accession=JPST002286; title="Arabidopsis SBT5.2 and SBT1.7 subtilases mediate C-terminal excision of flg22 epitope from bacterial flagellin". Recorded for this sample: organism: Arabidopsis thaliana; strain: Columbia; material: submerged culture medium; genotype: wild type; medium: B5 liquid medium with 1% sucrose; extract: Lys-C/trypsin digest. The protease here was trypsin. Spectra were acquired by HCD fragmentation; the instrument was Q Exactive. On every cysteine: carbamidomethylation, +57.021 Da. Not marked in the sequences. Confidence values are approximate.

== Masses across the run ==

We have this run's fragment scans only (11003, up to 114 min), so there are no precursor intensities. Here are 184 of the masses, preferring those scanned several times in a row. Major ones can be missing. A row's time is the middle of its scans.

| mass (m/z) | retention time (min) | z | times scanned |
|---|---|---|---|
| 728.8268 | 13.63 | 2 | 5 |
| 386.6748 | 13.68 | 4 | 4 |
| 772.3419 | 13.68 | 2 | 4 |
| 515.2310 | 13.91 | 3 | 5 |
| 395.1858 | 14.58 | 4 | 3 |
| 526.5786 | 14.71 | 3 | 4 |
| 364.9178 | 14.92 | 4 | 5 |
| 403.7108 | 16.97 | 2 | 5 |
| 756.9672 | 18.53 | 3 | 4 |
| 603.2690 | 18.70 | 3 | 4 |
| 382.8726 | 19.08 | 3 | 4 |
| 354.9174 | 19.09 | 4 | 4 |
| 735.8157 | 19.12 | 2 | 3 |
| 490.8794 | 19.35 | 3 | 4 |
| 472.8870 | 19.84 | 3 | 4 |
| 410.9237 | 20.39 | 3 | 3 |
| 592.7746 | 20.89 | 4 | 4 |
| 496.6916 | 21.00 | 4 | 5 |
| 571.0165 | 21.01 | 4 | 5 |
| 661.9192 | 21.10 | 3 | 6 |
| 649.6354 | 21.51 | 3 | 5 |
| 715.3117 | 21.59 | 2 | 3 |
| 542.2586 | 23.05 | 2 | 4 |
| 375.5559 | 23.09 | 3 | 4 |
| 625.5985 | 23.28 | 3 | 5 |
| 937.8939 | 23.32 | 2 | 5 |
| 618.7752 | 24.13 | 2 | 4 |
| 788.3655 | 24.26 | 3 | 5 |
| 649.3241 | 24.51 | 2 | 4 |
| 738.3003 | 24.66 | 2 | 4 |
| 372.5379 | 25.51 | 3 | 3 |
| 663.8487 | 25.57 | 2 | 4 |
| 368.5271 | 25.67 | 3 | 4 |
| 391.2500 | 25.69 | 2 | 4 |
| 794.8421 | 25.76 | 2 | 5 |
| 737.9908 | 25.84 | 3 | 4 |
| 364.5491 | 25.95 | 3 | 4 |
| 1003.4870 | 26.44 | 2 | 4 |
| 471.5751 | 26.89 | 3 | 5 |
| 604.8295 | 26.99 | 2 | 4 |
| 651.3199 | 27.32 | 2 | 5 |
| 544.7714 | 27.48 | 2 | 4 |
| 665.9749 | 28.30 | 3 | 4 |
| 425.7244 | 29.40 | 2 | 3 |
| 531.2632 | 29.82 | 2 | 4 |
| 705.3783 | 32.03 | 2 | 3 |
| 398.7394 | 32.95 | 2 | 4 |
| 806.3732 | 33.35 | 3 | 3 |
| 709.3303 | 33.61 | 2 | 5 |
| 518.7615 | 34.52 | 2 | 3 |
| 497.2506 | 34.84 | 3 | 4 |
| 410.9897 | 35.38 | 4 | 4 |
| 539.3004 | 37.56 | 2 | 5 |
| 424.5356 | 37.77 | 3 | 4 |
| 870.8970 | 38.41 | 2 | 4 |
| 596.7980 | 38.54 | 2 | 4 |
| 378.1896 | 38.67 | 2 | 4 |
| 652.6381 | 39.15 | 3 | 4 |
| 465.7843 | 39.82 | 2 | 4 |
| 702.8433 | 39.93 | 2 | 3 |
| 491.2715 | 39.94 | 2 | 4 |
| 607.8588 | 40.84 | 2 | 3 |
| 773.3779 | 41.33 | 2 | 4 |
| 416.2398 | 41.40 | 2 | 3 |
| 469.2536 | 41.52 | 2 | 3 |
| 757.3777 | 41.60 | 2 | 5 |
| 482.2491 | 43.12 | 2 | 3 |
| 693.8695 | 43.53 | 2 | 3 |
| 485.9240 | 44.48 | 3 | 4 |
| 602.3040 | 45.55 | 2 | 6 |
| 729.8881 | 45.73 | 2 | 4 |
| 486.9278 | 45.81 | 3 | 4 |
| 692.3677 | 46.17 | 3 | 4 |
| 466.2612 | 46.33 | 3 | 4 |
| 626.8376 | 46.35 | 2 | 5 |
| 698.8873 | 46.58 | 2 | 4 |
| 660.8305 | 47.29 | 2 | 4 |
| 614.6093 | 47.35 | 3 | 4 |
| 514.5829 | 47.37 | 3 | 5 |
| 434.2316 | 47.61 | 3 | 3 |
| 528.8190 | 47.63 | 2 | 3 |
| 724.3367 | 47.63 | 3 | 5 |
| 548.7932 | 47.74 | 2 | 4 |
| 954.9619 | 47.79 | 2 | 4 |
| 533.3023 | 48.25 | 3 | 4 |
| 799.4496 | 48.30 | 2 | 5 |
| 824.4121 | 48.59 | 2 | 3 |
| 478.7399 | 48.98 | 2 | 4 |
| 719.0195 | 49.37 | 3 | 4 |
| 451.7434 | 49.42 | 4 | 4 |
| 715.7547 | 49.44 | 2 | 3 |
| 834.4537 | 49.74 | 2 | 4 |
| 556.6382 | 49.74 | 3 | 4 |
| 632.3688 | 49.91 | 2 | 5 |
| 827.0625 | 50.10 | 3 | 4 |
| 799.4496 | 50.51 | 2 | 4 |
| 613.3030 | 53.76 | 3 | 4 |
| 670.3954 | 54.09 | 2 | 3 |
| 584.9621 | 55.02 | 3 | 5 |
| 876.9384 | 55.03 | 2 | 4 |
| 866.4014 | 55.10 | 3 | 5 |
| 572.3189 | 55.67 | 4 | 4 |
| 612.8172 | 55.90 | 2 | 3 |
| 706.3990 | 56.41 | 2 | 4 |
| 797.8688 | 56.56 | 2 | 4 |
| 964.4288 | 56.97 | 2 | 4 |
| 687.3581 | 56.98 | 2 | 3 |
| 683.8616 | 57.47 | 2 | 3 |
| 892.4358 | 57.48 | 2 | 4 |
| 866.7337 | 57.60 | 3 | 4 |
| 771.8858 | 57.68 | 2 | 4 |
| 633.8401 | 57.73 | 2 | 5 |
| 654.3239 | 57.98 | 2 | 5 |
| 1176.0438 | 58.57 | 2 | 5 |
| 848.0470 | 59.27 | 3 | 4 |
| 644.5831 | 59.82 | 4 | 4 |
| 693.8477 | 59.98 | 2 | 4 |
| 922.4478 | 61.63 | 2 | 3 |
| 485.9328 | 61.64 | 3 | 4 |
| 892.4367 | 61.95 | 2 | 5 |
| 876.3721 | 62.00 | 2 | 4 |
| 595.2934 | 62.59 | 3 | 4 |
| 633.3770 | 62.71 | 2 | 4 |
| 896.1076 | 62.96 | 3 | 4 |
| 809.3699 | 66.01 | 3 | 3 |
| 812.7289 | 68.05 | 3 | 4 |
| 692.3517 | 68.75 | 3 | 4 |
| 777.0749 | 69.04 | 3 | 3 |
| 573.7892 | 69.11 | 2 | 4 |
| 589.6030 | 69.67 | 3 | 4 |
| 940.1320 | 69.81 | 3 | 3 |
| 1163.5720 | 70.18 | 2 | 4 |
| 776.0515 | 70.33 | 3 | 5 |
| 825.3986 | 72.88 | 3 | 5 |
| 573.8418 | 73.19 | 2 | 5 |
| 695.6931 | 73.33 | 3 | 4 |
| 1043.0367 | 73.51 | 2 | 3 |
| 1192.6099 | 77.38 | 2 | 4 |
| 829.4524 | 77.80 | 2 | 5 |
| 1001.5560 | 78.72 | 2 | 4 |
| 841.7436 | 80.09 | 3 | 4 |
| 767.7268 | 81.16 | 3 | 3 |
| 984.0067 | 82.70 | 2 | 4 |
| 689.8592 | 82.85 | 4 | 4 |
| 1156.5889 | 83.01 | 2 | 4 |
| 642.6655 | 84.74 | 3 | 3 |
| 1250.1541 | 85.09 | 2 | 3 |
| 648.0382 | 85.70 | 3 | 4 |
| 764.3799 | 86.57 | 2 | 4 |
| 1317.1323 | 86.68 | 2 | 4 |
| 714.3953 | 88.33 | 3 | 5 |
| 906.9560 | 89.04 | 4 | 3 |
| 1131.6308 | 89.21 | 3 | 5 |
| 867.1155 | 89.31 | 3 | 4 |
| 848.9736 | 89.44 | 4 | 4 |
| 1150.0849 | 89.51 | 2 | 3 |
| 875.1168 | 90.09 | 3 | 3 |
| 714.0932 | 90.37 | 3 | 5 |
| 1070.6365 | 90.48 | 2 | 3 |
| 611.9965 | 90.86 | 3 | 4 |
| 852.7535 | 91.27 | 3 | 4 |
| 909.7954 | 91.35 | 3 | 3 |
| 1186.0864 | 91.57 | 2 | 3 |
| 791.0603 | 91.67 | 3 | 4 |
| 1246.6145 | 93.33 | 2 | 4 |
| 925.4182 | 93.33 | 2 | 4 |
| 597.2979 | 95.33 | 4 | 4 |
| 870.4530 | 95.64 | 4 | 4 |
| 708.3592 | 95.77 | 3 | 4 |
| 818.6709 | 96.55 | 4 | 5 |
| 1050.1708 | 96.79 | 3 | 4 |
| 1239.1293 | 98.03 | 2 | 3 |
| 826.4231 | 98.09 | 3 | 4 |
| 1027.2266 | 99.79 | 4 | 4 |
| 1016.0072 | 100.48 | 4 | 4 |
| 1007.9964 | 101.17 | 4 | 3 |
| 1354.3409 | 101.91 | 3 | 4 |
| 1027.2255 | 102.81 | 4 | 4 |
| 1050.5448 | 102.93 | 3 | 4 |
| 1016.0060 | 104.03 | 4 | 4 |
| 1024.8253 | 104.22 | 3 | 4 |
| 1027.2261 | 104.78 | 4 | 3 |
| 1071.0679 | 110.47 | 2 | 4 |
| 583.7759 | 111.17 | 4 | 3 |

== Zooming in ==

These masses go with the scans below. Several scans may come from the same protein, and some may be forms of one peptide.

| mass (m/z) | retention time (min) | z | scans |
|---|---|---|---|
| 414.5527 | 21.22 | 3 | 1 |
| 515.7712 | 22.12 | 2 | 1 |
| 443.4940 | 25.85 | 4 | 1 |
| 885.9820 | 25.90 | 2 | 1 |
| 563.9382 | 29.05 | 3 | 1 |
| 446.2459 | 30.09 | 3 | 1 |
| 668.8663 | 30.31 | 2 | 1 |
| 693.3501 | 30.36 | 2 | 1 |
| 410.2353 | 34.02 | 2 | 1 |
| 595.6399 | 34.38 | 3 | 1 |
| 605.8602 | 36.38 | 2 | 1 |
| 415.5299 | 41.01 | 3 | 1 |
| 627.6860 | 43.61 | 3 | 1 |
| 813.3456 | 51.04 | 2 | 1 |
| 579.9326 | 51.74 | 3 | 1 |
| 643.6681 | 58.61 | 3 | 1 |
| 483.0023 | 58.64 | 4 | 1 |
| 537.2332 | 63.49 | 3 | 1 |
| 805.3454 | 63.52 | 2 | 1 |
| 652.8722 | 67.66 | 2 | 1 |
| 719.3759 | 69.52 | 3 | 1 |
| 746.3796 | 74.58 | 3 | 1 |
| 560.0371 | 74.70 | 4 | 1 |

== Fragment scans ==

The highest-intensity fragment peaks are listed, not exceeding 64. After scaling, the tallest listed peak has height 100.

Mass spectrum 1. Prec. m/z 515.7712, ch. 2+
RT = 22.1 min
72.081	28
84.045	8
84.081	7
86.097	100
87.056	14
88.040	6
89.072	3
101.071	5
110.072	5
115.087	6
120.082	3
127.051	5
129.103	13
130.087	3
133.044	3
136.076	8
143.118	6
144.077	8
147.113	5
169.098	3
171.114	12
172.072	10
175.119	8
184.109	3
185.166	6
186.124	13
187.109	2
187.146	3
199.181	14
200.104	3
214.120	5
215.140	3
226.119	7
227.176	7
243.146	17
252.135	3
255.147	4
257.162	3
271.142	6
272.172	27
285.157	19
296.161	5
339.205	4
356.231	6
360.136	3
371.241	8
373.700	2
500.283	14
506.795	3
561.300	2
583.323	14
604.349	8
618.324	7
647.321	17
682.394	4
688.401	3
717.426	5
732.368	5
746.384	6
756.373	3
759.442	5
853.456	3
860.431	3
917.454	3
Peptide: LGNVM[Oxidation]EVPR
Confidence: 0.99
Interpreted peaks: {"immonium L/I": 86.097, "immonium V": 72.081, "y2": 272.172, "b3": 285.157, "y5": 647.321, "y4": 500.283, "immonium N": 87.056, "y5-CH4SO": 583.323, "internal NV-CO": 186.124, "b2": 171.114, "internal GN": 172.072, "y1": 175.119, "immonium E-H2O": 84.045, "y3": 371.241, "internal GN-CO": 144.077, "a2": 143.118, "y6": 746.384, "internal GNV": 271.142, "internal NV": 214.120, "y6-CH4SO": 682.394, "y2-NH3": 255.147, "y8": 917.454, "a3": 257.162, "y7": 860.431, "y8-CH4SO": 853.456, "y6++": 373.700}

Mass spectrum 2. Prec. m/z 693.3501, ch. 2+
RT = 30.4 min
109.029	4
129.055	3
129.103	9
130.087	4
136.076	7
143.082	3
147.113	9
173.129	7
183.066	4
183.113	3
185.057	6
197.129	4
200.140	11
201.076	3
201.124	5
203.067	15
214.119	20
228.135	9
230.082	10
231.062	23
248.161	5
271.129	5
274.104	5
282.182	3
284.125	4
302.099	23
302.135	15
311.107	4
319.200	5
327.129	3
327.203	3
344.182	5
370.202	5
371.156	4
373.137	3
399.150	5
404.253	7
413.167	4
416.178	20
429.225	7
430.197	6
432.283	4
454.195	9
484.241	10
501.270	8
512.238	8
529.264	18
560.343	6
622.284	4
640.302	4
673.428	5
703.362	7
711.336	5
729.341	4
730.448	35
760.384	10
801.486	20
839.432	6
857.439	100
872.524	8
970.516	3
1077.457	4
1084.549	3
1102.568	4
Peptide: SDVNLPGPSDSVAK
Confidence: 0.99
Interpreted peaks: {"y9": 857.439, "b4": 416.178, "internal VN": 214.119, "b5": 529.264, "b3": 302.135, "b2": 203.067, "y2-H2O": 200.140, "y8": 760.384, "y1": 147.113, "internal NL": 228.135, "internal PGPSD": 454.195, "y1-H2O": 129.103, "b5-NH3": 512.238, "y5-H2O": 501.270, "y7": 703.362, "y4": 404.253, "y9++": 429.225, "y9-H2O": 839.432, "b2-H2O": 185.057, "b4-NH3": 399.150, "y2-NH3": 201.124, "y1-NH3": 130.087, "b3-H2O": 284.125, "y10": 970.516, "internal VNL": 327.203}

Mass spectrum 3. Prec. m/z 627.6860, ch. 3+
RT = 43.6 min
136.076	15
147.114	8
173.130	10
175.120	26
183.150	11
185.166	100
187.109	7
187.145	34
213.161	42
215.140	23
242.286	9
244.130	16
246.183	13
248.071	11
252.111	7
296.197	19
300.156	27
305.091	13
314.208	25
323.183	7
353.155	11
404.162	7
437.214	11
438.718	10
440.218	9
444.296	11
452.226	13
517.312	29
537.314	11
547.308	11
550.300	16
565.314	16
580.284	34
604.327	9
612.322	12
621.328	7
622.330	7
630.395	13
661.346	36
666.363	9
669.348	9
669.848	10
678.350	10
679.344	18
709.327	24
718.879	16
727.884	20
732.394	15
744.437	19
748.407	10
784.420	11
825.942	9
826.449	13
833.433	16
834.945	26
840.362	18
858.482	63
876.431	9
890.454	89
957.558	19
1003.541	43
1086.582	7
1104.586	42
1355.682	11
Peptide: LVTLVGGHTIGTAGCGLVR
Confidence: 0.99
Interpreted peaks: {"a2": 185.166, "y9": 890.454, "y10": 1003.541, "y11": 1104.586, "b2": 213.161, "y6": 661.346, "internal TL-CO": 187.145, "y1": 175.120, "y17++": 834.945, "b3": 314.208, "internal TL": 215.140, "y15++": 727.884, "b3-H2O": 296.197, "y8": 833.433, "y15-H2O++": 718.879, "y17-H2O++ 13C": 826.449, "y12-H2O++": 612.322, "y14": 1355.682, "internal GGHT": 353.155, "y4": 444.296, "y9-NH3++": 437.214, "y16++": 784.420, "y14-H2O++ 13C": 669.848, "y14++": 678.350, "y14-H2O++": 669.348, "y5": 604.327, "y17-H2O++": 825.942, "y11-H2O": 1086.582, "y12++": 621.328, "internal GGH": 252.111}

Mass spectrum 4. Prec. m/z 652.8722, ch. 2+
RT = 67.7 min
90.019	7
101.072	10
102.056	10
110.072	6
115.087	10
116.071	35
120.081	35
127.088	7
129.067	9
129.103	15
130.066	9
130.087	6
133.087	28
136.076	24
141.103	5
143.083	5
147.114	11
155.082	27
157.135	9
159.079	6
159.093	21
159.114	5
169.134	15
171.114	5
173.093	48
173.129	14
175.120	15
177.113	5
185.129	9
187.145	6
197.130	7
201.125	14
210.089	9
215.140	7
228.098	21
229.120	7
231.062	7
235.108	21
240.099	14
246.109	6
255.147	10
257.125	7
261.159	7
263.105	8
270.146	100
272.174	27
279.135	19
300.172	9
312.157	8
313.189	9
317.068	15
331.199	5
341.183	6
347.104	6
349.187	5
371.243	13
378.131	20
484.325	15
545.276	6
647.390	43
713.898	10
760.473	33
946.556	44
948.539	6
Peptide: ASSIWLYIVPR
Confidence: 0.99
Interpreted peaks: {"y7": 946.556, "y5": 647.390, "y6": 760.473, "y2": 272.174, "immonium Y": 136.076, "immonium W": 159.093, "b3-H2O": 228.098, "y1": 175.120, "y4": 484.325, "y3": 371.243, "y2-NH3": 255.147, "b4-H2O": 341.183, "b2": 159.079, "b3": 246.109, "b5": 545.276}

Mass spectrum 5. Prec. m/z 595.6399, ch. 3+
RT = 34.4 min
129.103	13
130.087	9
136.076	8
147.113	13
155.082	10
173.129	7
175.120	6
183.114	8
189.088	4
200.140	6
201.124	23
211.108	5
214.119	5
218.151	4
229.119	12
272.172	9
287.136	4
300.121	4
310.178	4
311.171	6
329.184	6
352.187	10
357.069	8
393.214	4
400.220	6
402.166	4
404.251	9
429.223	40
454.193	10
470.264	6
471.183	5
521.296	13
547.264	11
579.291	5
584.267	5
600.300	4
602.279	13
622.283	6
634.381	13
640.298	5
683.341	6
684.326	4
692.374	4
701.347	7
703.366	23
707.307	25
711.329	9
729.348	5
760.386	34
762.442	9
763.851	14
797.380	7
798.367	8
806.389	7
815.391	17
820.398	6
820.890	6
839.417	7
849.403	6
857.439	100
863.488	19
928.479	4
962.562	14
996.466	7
Against scan 2, this peptide measures about 399.21 Da heavier. Recurring here: that scan's y1, y4, y7, y8, y9 and y9++. Shifted by that mass: that scan's b2 to 602.279 (b6 here), b3 to 701.347 (b7 here), b4 to 815.391 (b8 here), b5 to 928.479 (b9 here).
Peptide: ISQASDVNLPGPSDSVAK
Confidence: 0.99
Interpreted peaks: {"y9": 857.439, "y9++": 429.223, "y8": 760.386, "b2": 201.124, "y7": 703.366, "b8": 815.391, "b6": 602.279, "y1": 147.113, "y1-H2O": 129.103, "y7++": 352.187, "internal PGPSD": 454.193, "internal PG": 155.082, "y1-NH3": 130.087, "y4": 404.251, "b8-NH3": 798.367, "b2-H2O": 183.114, "b7": 701.347, "a2": 173.129, "b8-H2O": 797.380, "b3-H2O": 311.171, "b7-H2O": 683.341, "y2-H2O": 200.140, "b3": 329.184, "b4": 400.220, "b6-H2O": 584.267, "internal VN": 214.119, "internal SQA": 287.136, "y2": 218.151, "b9": 928.479, "b7-NH3": 684.326, "internal PSD": 300.121, "internal QASD": 402.166}

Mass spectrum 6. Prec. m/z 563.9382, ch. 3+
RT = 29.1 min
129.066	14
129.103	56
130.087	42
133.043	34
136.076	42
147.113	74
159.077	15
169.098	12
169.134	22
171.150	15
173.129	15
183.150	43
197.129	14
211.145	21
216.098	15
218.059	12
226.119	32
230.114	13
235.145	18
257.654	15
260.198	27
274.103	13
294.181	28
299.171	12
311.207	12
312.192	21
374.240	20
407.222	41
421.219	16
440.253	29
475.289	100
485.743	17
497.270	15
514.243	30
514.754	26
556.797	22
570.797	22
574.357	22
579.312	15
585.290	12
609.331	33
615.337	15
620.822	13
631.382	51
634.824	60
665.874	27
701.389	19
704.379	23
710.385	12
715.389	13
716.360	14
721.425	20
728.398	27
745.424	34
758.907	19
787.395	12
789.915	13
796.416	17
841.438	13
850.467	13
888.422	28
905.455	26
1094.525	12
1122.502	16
Peptide: GAPLTQGCCNGVTNLK
Confidence: 0.99
Interpreted peaks: {"y4": 475.289, "y1": 147.113, "y1-H2O": 129.103, "y6": 631.382, "y1-NH3": 130.087, "immonium C(cam)": 133.043, "y7": 745.424, "b3": 226.119, "b5": 440.253, "internal PLT-H2O": 294.181, "y8-NH3": 888.422, "y7-NH3": 728.398, "y2": 260.198, "y8": 905.455, "y5": 574.357, "internal PLT": 312.192, "y3": 374.240, "y10": 1122.502, "internal PLTQG": 497.270, "b2": 129.066}
Apparently also in the isolation window: VYIRGDHEGIQYIK (3+, m/z 564.30): b6 704.379, y6 721.425, b7 841.438, y7 850.467

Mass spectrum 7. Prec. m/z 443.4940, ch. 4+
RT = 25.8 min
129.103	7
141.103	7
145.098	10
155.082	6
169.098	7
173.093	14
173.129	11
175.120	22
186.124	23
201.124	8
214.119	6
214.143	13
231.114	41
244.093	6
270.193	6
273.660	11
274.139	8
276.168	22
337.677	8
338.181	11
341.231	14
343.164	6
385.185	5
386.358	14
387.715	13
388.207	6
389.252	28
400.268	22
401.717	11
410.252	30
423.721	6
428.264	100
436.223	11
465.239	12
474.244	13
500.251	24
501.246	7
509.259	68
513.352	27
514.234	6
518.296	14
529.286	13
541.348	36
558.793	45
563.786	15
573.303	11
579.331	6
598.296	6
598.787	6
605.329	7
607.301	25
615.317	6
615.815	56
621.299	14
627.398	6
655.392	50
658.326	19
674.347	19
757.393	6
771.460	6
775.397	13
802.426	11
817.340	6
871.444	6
Peptide: RLASINVENVETNRR
Confidence: 0.99
Interpreted peaks: {"b4": 428.264, "y8++": 509.259, "y10++": 615.815, "b6": 655.392, "y9++": 558.793, "b5": 541.348, "b4-H2O": 410.252, "a5": 513.352, "y10-NH3++": 607.301, "y8-H2O++": 500.251, "internal NV-CO": 186.124, "a4": 400.268, "y1": 175.120, "y5-NH3": 658.326, "b3": 341.231, "y6++": 387.715, "y4-NH3": 529.286, "y7-NH3++": 436.223, "y5++": 338.181, "internal SI-CO": 173.129, "y4++": 273.660, "internal SI": 201.124, "internal ETNR": 501.246, "internal NV": 214.119, "a6": 627.398, "y7-NH3": 871.444, "y6-NH3": 757.393, "b2": 270.193, "internal EN": 244.093, "internal NVE": 343.164}

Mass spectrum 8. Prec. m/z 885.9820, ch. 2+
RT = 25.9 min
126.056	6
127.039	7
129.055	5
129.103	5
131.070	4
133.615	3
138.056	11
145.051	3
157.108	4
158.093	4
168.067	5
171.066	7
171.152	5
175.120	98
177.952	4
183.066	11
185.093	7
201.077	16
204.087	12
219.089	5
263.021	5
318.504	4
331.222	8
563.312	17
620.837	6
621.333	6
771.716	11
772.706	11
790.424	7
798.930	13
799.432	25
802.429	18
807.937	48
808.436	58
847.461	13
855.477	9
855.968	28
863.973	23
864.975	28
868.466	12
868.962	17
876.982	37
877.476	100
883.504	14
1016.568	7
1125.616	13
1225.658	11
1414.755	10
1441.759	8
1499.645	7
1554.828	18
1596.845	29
Peptide: RLASINVENVETNRR
Confidence: 0.90
Interpreted peaks: {"precursor-NH3++": 877.476, "y1": 175.120, "y14++ 13C": 808.436, "y14++": 807.937, "precursor-H2O++": 876.982, "b14": 1596.845, "b14++ 13C": 799.432, "b8": 883.504, "b14++": 798.930, "b11": 1225.658, "y2": 331.222, "b14-NH3++": 790.424, "y1-H2O": 157.108, "y1-NH3": 158.093}

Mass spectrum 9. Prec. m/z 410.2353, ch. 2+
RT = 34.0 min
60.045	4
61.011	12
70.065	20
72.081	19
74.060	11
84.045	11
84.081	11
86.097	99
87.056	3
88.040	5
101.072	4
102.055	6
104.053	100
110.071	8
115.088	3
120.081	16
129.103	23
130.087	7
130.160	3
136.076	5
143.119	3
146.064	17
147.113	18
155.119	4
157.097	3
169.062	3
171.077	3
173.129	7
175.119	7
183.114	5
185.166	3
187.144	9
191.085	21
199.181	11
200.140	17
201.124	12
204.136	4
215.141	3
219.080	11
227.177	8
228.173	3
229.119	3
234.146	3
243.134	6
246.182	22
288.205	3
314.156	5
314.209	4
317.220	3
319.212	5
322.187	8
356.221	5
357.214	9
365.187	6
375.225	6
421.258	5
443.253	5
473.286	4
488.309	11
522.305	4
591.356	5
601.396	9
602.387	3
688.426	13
Peptide: MSLIEVK
Confidence: 0.99
Interpreted peaks: {"immonium M": 104.053, "immonium L/I": 86.097, "y1-H2O": 129.103, "y2": 246.182, "a2": 191.085, "immonium V": 72.081, "y1": 147.113, "y6": 688.426, "internal SL": 201.124, "b2": 219.080, "immonium K-NH3": 84.081, "immonium E-H2O": 84.045, "y4": 488.309, "internal LI-CO": 199.181, "y3-H2O": 357.214, "y5": 601.396, "internal LI": 227.177, "internal SL-CO": 173.129, "y1-NH3": 130.087, "immonium E": 102.055, "internal IE": 243.134, "y3": 375.225, "internal SLIE": 443.253, "internal SL-H2O": 183.114, "internal LIE": 356.221, "b3-H2O": 314.156, "immonium S": 60.045, "internal SLI": 314.209, "internal IE-CO": 215.141, "y2-H2O": 228.173, "internal EV": 229.119}

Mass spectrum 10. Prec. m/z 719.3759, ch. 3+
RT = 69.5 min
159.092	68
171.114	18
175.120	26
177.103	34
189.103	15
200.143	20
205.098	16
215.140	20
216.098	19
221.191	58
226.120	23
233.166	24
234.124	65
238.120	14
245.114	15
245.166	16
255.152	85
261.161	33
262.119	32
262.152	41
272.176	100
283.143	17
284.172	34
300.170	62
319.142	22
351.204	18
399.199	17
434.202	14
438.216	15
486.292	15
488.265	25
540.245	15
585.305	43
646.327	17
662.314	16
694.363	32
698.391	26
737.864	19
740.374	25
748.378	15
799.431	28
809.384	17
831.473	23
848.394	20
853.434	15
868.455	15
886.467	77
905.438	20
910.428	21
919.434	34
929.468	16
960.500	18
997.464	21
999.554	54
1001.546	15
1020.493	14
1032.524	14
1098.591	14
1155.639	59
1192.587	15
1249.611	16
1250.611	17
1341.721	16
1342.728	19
Peptide: WLVSQNSWGVLSTLSVDHK
Confidence: 0.99
Interpreted peaks: {"a2": 272.176, "y8": 886.467, "immonium W": 159.092, "b2": 300.170, "y11": 1155.639, "y9": 999.554, "y5": 585.305, "y2": 284.172, "y7": 799.431, "y6": 698.391, "y12 13C": 1342.728, "y3": 399.199, "y12": 1341.721, "y8-H2O": 868.455}

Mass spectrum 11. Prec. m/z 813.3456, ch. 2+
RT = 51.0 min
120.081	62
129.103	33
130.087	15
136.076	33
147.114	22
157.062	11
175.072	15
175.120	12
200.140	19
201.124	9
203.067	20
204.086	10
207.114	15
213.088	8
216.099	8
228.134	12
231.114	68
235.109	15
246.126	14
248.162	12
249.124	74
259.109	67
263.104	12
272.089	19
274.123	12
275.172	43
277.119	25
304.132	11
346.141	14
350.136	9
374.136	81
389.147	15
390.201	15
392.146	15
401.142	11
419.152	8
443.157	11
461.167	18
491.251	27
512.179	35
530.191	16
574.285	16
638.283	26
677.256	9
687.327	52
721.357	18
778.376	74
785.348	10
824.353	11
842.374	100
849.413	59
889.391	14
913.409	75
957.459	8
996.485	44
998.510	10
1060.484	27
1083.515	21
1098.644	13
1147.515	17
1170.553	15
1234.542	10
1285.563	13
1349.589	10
Peptide: EFDSSFAGFM[Oxidation]TDGAK
Confidence: 0.99
Interpreted peaks: {"y8": 842.374, "b3-H2O": 374.136, "y9": 913.409, "a2": 249.124, "y8-CH4SO": 778.376, "b2-H2O": 259.109, "immonium F": 120.081, "y9-CH4SO": 849.413, "y10-CH4SO": 996.485, "y3": 275.172, "y1-H2O": 129.103, "y5": 491.251, "y10": 1060.484, "y6": 638.283, "b2": 277.119, "y1": 147.114, "y11-CH4SO": 1083.515, "internal DS": 203.067, "y2-H2O": 200.140, "b4-H2O": 461.167, "y7-CH4SO": 721.357, "y11": 1147.515, "y6-CH4SO": 574.285, "b3": 392.146, "internal SS": 175.072, "y12-CH4SO": 1170.553, "internal SF-CO": 207.114, "internal SF": 235.109, "y1-NH3": 130.087, "y4": 390.201, "internal FD": 263.104, "internal SS-H2O": 157.062, "y8-H2O": 824.353, "y13": 1349.589, "y12": 1234.542, "y7": 785.348, "y2-NH3": 201.124, "internal FDS": 350.136}

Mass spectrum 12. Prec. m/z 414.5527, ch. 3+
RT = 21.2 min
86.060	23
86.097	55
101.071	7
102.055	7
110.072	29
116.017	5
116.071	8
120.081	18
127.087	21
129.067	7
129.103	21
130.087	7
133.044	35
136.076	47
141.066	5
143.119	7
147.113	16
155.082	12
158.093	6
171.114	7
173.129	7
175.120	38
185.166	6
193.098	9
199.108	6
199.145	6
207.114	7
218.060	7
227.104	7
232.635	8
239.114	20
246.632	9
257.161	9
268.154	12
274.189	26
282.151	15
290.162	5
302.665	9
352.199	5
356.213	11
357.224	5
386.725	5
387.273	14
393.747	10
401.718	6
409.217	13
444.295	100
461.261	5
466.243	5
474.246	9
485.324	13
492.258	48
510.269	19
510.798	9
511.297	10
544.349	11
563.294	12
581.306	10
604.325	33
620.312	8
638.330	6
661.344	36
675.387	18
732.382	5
Against scan 3, the neutral mass is about 639.40 Da lighter. The peaks in common include scan 3's y1, y4, y5 and y6.
Peptide: HTIGTAGCGLVR
Confidence: 0.99
Interpreted peaks: {"y4": 444.295, "immonium L/I": 86.097, "b5-H2O": 492.258, "y1": 175.120, "y6": 661.344, "immonium C(cam)": 133.044, "y5": 604.325, "immonium H": 110.072, "y2": 274.189, "b2": 239.114, "b5": 510.269, "b6-H2O++": 282.151, "y3": 387.273, "b4": 409.217, "b6-H2O": 563.294, "b6": 581.306, "b5-H2O++": 246.632, "y5++": 302.665, "y2-NH3": 257.161, "b7-H2O": 620.312, "internal GC": 218.060, "internal AG-CO": 101.071, "internal IG": 171.114, "internal AG": 129.067, "internal IG-CO": 143.119, "b7": 638.330, "y1-NH3": 158.093, "y7": 732.382, "b3": 352.199}

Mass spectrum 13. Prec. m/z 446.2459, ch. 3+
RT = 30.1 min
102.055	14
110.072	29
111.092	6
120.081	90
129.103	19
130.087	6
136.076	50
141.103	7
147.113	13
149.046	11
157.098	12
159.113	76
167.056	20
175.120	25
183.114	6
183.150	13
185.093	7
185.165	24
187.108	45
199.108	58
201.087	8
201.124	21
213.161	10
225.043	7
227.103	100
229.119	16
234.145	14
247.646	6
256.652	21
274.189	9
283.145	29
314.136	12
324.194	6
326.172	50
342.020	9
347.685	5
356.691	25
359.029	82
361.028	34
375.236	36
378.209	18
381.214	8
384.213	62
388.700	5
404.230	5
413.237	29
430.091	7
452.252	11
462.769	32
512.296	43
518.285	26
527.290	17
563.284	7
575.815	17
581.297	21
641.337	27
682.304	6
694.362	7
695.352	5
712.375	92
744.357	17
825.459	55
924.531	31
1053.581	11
Peptide: VSPEVIAEHTVR
Confidence: 0.99
Interpreted peaks: {"internal PE": 227.103, "y6": 712.375, "a2": 159.113, "y10+++": 384.213, "internal PE-CO": 199.108, "y7": 825.459, "internal PEV": 326.172, "b2": 187.108, "y4": 512.296, "y3": 375.236, "y8++": 462.769, "y8": 924.531, "immonium H": 110.072, "y7++": 413.237, "y5": 641.337, "y9-H2O++": 518.285, "y1": 175.120, "y6++": 356.691, "internal VI-CO": 185.165, "y4++": 256.652, "internal TV": 201.124, "y9++": 527.290, "y10++": 575.815, "internal EV": 229.119, "immonium E": 102.055, "internal SP-CO": 157.098, "internal SPE": 314.136, "y9": 1053.581, "internal VI": 213.161, "y2": 274.189, "internal AE": 201.087, "y6-H2O": 694.362, "internal SP": 185.093, "internal TV-H2O": 183.114, "y4-H2O++": 247.646, "y6-H2O++": 347.685, "y7-H2O++": 404.230, "y6-NH3": 695.352}

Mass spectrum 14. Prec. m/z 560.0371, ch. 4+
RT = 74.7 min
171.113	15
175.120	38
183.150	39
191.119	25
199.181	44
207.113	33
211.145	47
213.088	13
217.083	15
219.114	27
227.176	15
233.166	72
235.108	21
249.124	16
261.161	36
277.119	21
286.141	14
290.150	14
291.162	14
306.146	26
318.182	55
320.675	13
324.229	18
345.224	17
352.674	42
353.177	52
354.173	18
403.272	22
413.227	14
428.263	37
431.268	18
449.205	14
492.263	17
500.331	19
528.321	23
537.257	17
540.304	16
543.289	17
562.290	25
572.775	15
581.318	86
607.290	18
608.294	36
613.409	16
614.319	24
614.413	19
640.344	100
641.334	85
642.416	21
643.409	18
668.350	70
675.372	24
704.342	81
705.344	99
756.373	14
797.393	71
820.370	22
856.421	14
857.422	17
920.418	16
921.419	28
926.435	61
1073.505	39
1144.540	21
Peptide: LIGLDYLSFAAFEESPATHR
Confidence: 0.99
Interpreted peaks: {"y5": 581.318, "y7": 797.393, "y6": 668.350, "y8": 926.435, "a2": 199.181, "y9": 1073.505, "y1": 175.120, "y11++": 608.294, "internal SFA": 306.146, "b6": 675.372, "y10": 1144.540, "y9++": 537.257, "y10++": 572.775, "b2": 227.176, "internal FAA": 290.150, "internal GLDY": 449.205, "y5++": 291.162, "internal GLD": 286.141, "y3": 413.227}
Apparently also in the isolation window: FLGLPLLTDPDM[Oxidation]VAR (3+, m/z 558.64): b2 261.161, b3 318.182, y3 345.224, b4 431.268, y4 492.263, b5 528.321, y5 607.290, y6 704.342, y8 920.418

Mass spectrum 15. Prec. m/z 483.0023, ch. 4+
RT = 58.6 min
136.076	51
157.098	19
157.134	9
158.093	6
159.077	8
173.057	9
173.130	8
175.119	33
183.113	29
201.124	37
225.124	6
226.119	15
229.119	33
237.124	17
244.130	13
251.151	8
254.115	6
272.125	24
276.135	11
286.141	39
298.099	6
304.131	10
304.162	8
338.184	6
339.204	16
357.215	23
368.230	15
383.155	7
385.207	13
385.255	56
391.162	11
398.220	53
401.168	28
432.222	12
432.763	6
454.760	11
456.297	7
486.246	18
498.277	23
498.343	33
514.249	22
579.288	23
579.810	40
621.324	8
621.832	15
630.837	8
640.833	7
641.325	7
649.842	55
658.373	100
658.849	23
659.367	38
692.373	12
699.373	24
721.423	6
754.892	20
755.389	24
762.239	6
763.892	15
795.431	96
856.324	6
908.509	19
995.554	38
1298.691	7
Peptide: LDGVEVGTYSLHCLPLR
Confidence: 0.99
Interpreted peaks: {"y5": 658.373, "y6": 795.431, "y3": 385.255, "y11-H2O++": 649.842, "y6++": 398.220, "immonium Y": 136.076, "y9++": 579.810, "b3": 286.141, "y8": 995.554, "a2": 201.124, "y1": 175.119, "b2": 229.119, "y4": 498.343, "internal DGVE": 401.168, "internal DGV": 272.125, "y12-H2O++": 699.373, "y11++": 658.849, "a4": 357.215, "y8++": 498.277, "b5": 514.249, "internal GV": 157.098, "y7": 908.509, "y3-NH3": 368.230, "y13-H2O++": 763.892, "b4": 385.207, "y7++": 454.760, "internal DG": 173.057, "y10-H2O++": 621.324, "internal LH": 251.151, "internal GT": 159.077, "y11-H2O": 1298.691, "internal SLH": 338.184, "internal HC": 298.099, "y1-NH3": 158.093}

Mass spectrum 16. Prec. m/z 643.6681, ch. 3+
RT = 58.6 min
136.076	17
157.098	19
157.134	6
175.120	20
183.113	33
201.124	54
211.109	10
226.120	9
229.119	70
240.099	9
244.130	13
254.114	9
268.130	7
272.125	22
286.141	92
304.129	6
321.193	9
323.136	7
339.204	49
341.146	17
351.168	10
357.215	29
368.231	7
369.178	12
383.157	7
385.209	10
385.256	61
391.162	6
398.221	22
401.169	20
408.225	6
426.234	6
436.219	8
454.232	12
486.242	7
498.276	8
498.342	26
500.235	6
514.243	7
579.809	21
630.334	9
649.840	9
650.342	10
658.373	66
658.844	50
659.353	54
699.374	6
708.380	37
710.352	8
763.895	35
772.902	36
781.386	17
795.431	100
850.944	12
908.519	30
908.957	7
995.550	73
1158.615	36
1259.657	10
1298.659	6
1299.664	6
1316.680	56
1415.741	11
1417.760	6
Same neutral mass as scan 15, at another charge and at about the same time. Recurring here: that scan's y5, y6, y6++, y7, y8, y8++, y9++ and y11++.
Peptide: LDGVEVGTYSLHCLPLR
Confidence: 0.99
Interpreted peaks: {"y6": 795.431, "b3": 286.141, "y8": 995.550, "b2": 229.119, "y5": 658.373, "y3": 385.256, "y11": 1316.680, "a2": 201.124, "y11++": 658.844, "y12++": 708.380, "y13++": 772.902, "y9": 1158.615, "y13-H2O++": 763.895, "y7": 908.519, "a4": 357.215, "y4": 498.342, "y6++": 398.221, "internal DGV": 272.125, "y9++": 579.809, "y1": 175.120, "internal DGVE": 401.169, "internal GV": 157.098, "immonium Y": 136.076, "y15++": 850.944, "y12": 1415.741, "y10": 1259.657, "b4": 385.209, "y11-H2O++ 13C": 650.342, "b2-H2O": 211.109, "y10++": 630.334, "y11-H2O++": 649.840, "y8++": 498.276, "y3-NH3": 368.231, "b3-H2O": 268.130, "y11-NH3": 1299.664, "y12-H2O++": 699.374, "y11-H2O": 1298.659}

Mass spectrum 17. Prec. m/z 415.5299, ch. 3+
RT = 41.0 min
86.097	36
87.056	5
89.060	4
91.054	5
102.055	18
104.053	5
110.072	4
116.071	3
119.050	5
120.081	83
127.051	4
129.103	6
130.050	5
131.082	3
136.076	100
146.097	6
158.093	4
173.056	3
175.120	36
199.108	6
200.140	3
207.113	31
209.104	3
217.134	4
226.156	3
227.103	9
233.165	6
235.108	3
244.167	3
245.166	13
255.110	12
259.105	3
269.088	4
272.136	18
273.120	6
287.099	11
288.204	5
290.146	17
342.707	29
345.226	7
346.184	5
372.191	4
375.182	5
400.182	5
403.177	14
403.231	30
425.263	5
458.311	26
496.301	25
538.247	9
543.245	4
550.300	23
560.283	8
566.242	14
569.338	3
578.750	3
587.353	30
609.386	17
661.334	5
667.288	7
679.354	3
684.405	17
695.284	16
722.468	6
Peptide: DRMYEFLDR
Confidence: 0.99
Interpreted peaks: {"immonium Y": 136.076, "immonium F": 120.081, "immonium L/I": 86.097, "y1": 175.120, "y3": 403.231, "y4": 550.300, "immonium E": 102.055, "b2": 272.136, "y2": 290.146, "b5": 695.284, "b3": 403.177, "b4": 566.242, "b2-NH3": 255.110, "a4": 538.247, "a5": 667.288, "y2-NH3": 273.120, "a3": 375.182, "immonium M": 104.053, "y5-H2O": 661.334, "y1-NH3": 158.093}

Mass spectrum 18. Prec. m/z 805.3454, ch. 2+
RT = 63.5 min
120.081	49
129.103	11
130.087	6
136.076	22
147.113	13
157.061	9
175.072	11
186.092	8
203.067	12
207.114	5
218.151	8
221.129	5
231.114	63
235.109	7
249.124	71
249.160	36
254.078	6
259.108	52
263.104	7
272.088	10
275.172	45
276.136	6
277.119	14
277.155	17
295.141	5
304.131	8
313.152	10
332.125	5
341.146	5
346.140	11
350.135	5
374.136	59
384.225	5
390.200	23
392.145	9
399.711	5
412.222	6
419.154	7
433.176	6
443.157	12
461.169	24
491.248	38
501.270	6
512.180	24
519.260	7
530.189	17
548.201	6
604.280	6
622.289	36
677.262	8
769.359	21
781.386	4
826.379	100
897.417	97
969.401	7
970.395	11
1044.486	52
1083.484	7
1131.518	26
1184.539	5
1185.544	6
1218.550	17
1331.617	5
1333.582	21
Compared with scan 11, this peptide measures about 16.00 Da lighter. The peaks in common include scan 11's b2, b3, y1, y3, y4 and y5. Moved by the same mass: scan 11's y6 to 622.289, y7 to 769.359, y8 to 826.379, y9 to 897.417, y10 to 1044.486.
Peptide: EFDSSFAGFMTDGAK
Confidence: 0.99
Interpreted peaks: {"y8": 826.379, "y9": 897.417, "a2": 249.124, "b3-H2O": 374.136, "b2-H2O": 259.108, "y10": 1044.486, "immonium F": 120.081, "y3": 275.172, "y5": 491.248, "y6": 622.289, "y11": 1131.518, "b4-H2O": 461.169, "y4": 390.200, "y7": 769.359, "y13": 1333.582, "y12": 1218.550, "b2": 277.119, "y1": 147.113, "internal DS": 203.067, "b9-H2O": 970.395, "internal SS": 175.072, "y1-H2O": 129.103, "internal SS-H2O": 157.061, "b3": 392.145, "y2": 218.151, "internal SF": 235.109, "internal FD": 263.104, "internal FAG": 276.136, "y1-NH3": 130.087, "b5-H2O": 548.201, "y6-H2O": 604.280, "internal SF-CO": 207.114, "internal FDS": 350.135, "internal FDS-H2O": 332.125}

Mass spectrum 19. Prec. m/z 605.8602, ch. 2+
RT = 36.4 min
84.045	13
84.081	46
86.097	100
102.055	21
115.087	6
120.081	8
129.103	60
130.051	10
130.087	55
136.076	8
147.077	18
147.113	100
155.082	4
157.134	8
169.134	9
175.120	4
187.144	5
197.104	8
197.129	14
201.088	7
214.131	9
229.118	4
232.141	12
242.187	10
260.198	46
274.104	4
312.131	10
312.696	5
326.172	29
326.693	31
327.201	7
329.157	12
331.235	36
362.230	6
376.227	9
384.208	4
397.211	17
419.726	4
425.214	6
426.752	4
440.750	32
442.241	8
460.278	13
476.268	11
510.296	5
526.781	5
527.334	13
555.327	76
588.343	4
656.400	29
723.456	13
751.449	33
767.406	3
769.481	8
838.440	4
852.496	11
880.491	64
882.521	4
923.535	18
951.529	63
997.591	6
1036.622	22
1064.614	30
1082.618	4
Peptide: GRDIIPVEALK
Confidence: 0.99
Interpreted peaks: {"y1": 147.113, "immonium L/I": 86.097, "b5": 555.327, "b8": 880.491, "b9": 951.529, "y1-H2O": 129.103, "y1-NH3": 130.087, "y2": 260.198, "immonium K-NH3": 84.081, "y3": 331.235, "b7": 751.449, "b8++": 440.750, "b6++": 326.693, "b10": 1064.614, "y6": 656.400, "internal PVE": 326.172, "a10": 1036.622, "immonium E": 102.055, "a9": 923.535, "internal PVEA": 397.211, "internal PV": 197.129, "a5": 527.334, "immonium E-H2O": 84.045, "y4": 460.278, "a7": 723.456, "b3": 329.157, "b9++": 476.268, "a8": 852.496, "y2-H2O": 242.187, "b3-NH3": 312.131, "internal PV-CO": 169.134, "b2": 214.131, "b7++": 376.227, "b4": 442.241, "b2-NH3": 197.104, "y7": 769.481, "internal EA": 201.088, "b4-NH3": 425.214, "y9": 997.591, "internal PVEAL": 510.296, "internal DI": 229.118}

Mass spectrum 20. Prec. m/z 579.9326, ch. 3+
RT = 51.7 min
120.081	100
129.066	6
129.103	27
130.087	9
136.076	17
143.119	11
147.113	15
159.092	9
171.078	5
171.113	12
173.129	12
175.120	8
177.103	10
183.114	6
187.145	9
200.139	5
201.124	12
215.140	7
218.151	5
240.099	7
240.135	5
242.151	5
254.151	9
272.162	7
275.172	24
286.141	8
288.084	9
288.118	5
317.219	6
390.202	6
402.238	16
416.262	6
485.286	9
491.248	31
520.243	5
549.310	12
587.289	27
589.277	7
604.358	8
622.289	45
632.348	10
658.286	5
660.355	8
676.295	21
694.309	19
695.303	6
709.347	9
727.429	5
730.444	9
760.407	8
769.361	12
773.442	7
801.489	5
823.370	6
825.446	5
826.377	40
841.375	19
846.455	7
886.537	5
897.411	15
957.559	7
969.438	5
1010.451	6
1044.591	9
Relative to scan 18, this peptide measures about 128.10 Da heavier. Shared peaks include that scan's y2, y3, y4, y5, y6, y7, y8 and y9. Shifted by that mass: that scan's b3 to 520.243 (b4 here).
Peptide: KEFDSSFAGFMTDGAK
Confidence: 0.99
Interpreted peaks: {"immonium F": 120.081, "y6": 622.289, "y8": 826.377, "y5": 491.248, "y1-H2O": 129.103, "y3": 275.172, "b6-H2O": 676.295, "b6": 694.309, "b7": 841.375, "y1": 147.113, "y9": 897.411, "y7": 769.361, "y2-NH3": 201.124, "y1-NH3": 130.087, "y4": 390.202, "b7-H2O": 823.370, "internal AG": 129.066, "y2": 218.151, "b4": 520.243, "y13-H2O++": 658.286, "b2-H2O": 240.135, "y2-H2O": 200.139, "b9": 969.438}
Apparently also in the isolation window: ISALLIDDGLK (2+, m/z 579.34): b3 272.162, y3 317.219, y6 660.355, y7 773.442, y9 957.559, y10 1044.591

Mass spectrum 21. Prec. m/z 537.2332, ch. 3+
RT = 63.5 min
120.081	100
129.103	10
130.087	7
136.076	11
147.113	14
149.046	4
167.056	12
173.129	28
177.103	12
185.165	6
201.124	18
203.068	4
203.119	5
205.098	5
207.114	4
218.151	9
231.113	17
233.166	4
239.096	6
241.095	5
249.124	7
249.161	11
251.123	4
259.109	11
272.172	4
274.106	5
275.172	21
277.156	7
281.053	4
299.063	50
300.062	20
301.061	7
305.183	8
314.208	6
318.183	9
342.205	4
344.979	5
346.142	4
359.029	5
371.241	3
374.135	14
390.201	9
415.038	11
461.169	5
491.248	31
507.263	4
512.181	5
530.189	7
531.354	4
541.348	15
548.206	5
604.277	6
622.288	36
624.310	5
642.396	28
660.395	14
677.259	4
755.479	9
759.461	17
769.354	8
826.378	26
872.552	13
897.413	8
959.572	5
Same neutral mass as scan 18, in a different charge state and at about the same time. Recurring here: that scan's y2, y3, y4, y5, y6, y7, y8 and y9.
Peptide: EFDSSFAGFMTDGAK
Confidence: 0.99
Interpreted peaks: {"immonium F": 120.081, "y6": 622.288, "y5": 491.248, "y8": 826.378, "y3": 275.172, "y2-NH3": 201.124, "y1": 147.113, "b3-H2O": 374.135, "internal GF-CO": 177.103, "b2-H2O": 259.109, "y1-H2O": 129.103, "y2": 218.151, "y4": 390.201, "y7": 769.354, "y9": 897.413, "a2": 249.124, "y1-NH3": 130.087, "y6-H2O": 604.277, "internal GF": 205.098, "b4-H2O": 461.169, "b5-H2O": 548.206, "internal TDG": 274.106, "internal DS": 203.068}

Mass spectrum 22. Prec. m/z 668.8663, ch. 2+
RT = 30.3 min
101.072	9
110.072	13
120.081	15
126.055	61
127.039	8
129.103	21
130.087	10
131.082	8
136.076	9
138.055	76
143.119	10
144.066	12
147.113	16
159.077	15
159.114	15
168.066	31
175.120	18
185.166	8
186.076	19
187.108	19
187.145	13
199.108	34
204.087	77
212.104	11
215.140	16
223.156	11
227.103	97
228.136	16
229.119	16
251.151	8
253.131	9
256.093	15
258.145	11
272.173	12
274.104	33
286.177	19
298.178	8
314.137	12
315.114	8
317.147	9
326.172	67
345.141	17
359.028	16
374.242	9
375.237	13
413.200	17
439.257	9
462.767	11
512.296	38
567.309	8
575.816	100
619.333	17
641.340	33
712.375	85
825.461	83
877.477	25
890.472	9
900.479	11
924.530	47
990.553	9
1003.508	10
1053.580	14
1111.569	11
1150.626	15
Same neutral mass as scan 13, in a different charge state and at about the same time. Shared peaks include scan 13's y4, y5, y6, y7, y8, y8++, y9 and y10++.
Peptide: VSPEVIAEHTVR
Confidence: 0.99
Interpreted peaks: {"y10++": 575.816, "y6": 712.375, "y7": 825.461, "internal PEV": 326.172, "y8": 924.530, "y4": 512.296, "y5": 641.340, "b2": 187.108, "y1": 175.120, "b4": 413.200, "y11++": 619.333, "a2": 159.114, "y10": 1150.626, "y9": 1053.580, "immonium H": 110.072, "y3": 375.237, "internal SPE": 314.137, "y8++": 462.767, "internal PEVI": 439.257, "y10-NH3++": 567.309}

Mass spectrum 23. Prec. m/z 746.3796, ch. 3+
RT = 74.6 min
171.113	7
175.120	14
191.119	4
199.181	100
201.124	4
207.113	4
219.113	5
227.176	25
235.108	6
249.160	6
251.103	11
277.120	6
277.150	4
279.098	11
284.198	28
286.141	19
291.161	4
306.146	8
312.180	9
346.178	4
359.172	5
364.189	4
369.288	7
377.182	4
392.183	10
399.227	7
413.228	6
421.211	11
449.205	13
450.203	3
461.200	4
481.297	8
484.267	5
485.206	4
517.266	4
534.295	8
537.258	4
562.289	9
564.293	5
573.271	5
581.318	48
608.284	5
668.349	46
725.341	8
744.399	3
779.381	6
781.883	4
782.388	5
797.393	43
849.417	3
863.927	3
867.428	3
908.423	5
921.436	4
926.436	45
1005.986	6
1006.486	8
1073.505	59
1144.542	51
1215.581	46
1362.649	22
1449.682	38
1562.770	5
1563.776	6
The same neutral mass as scan 14, at another charge and at about the same time. Shared peaks include that scan's y5, y5++, y6, y7, y8, y9, y9++ and y10.
Peptide: LIGLDYLSFAAFEESPATHR
Confidence: 0.99
Interpreted peaks: {"a2": 199.181, "y9": 1073.505, "y10": 1144.542, "y5": 581.318, "y11": 1215.581, "y6": 668.349, "y8": 926.436, "y7": 797.393, "y13": 1449.682, "b3": 284.198, "b2": 227.176, "y12": 1362.649, "internal GLD": 286.141, "y1": 175.120, "internal GLDY": 449.205, "internal DY": 279.098, "internal DY-CO": 251.103, "internal LDY": 392.183, "y2": 312.180, "y18++ 13C": 1006.486, "y13++": 725.341, "internal SFA": 306.146, "internal IG": 171.113, "internal IGLD": 399.227, "y3": 413.228, "y18++": 1005.986, "internal FE": 277.120, "y7-H2O": 779.381, "internal SF": 235.108, "y14 13C": 1563.776, "y5-NH3": 564.293, "y8-H2O": 908.423, "y14": 1562.770, "y14++ 13C": 782.388, "y4": 484.267, "internal FA": 219.113, "y9++": 537.258, "y14++": 781.883, "internal LS": 201.124, "internal SFAA": 377.182, "internal FA-CO": 191.119, "y5++": 291.161, "internal YLS": 364.189, "internal YLS-H2O": 346.178, "internal SF-CO": 207.113}

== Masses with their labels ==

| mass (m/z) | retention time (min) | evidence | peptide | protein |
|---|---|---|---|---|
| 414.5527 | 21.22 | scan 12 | HTIGTAGCGLVR | PER69 |
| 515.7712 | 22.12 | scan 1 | LGNVM[Oxidation]EVPR | rplE |
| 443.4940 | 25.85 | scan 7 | RLASINVENVETNRR | FBA8 |
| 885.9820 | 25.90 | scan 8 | RLASINVENVETNRR | FBA8 |
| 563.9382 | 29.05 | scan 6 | GAPLTQGCCNGVTNLK | LTP2 |
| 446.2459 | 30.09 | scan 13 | VSPEVIAEHTVR | FBA8 |
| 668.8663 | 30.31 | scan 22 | VSPEVIAEHTVR | FBA8 |
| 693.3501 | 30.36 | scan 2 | SDVNLPGPSDSVAK | PER69 |
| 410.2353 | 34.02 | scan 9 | MSLIEVK | PER69 (or a close relative) |
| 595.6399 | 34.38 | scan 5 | ISQASDVNLPGPSDSVAK | PER69 |
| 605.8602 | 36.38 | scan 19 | GRDIIPVEALK | CYCLASE1 |
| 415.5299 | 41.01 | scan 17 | DRMYEFLDR | rplE |
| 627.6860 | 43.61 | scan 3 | LVTLVGGHTIGTAGCGLVR | PER69 |
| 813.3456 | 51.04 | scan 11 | EFDSSFAGFM[Oxidation]TDGAK | CYCLASE1 |
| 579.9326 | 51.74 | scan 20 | KEFDSSFAGFMTDGAK | CYCLASE1 |
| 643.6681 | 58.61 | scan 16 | LDGVEVGTYSLHCLPLR | CYCLASE1 |
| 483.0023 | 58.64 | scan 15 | LDGVEVGTYSLHCLPLR | CYCLASE1 |
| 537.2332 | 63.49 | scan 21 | EFDSSFAGFMTDGAK | CYCLASE1 |
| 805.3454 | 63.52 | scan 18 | EFDSSFAGFMTDGAK | CYCLASE1 |
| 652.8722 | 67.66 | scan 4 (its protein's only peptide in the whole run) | ASSIWLYIVPR | BGLU40 (rests on one peptide) |
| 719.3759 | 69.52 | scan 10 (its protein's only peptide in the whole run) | WLVSQNSWGVLSTLSVDHK | hypothetical protein (A0A7G2E854) (rests on one peptide) |
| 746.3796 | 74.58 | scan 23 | LIGLDYLSFAAFEESPATHR | CYCLASE1 |
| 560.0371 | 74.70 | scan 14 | LIGLDYLSFAAFEESPATHR | CYCLASE1 |

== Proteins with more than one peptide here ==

- Scans 1 and 17: 2 peptides of Large ribosomal subunit protein uL5 (rplE, Q889V9, Pseudomonas syringae). These scans cover residues 22-30 and 94-102 of its 179 residues.
- Scans 2, 3, 5, 9 and 12: 5 peptides of Peroxidase 69 (PER69, Q96511, Arabidopsis thaliana). These scans cover residues 159-176, 191-209 and 310-316 of its 331 residues. 1 of the peptides could also come from a close relative.
- Scans 7, 8, 13 and 22: 2 peptides of Fructose-bisphosphate aldolase 8, cytosolic (FBA8, Q9LF98, Arabidopsis thaliana). These scans cover residues 39-53 and 238-249 of its 358 residues.
- Scans 11, 14, 15, 16, 18, 19, 20, 21 and 23: 5 peptides of Cyclase-like protein 1 (CYCLASE1, Q93V74, Arabidopsis thaliana). These scans cover residues 164-179, 189-208 and 213-240 of its 255 residues.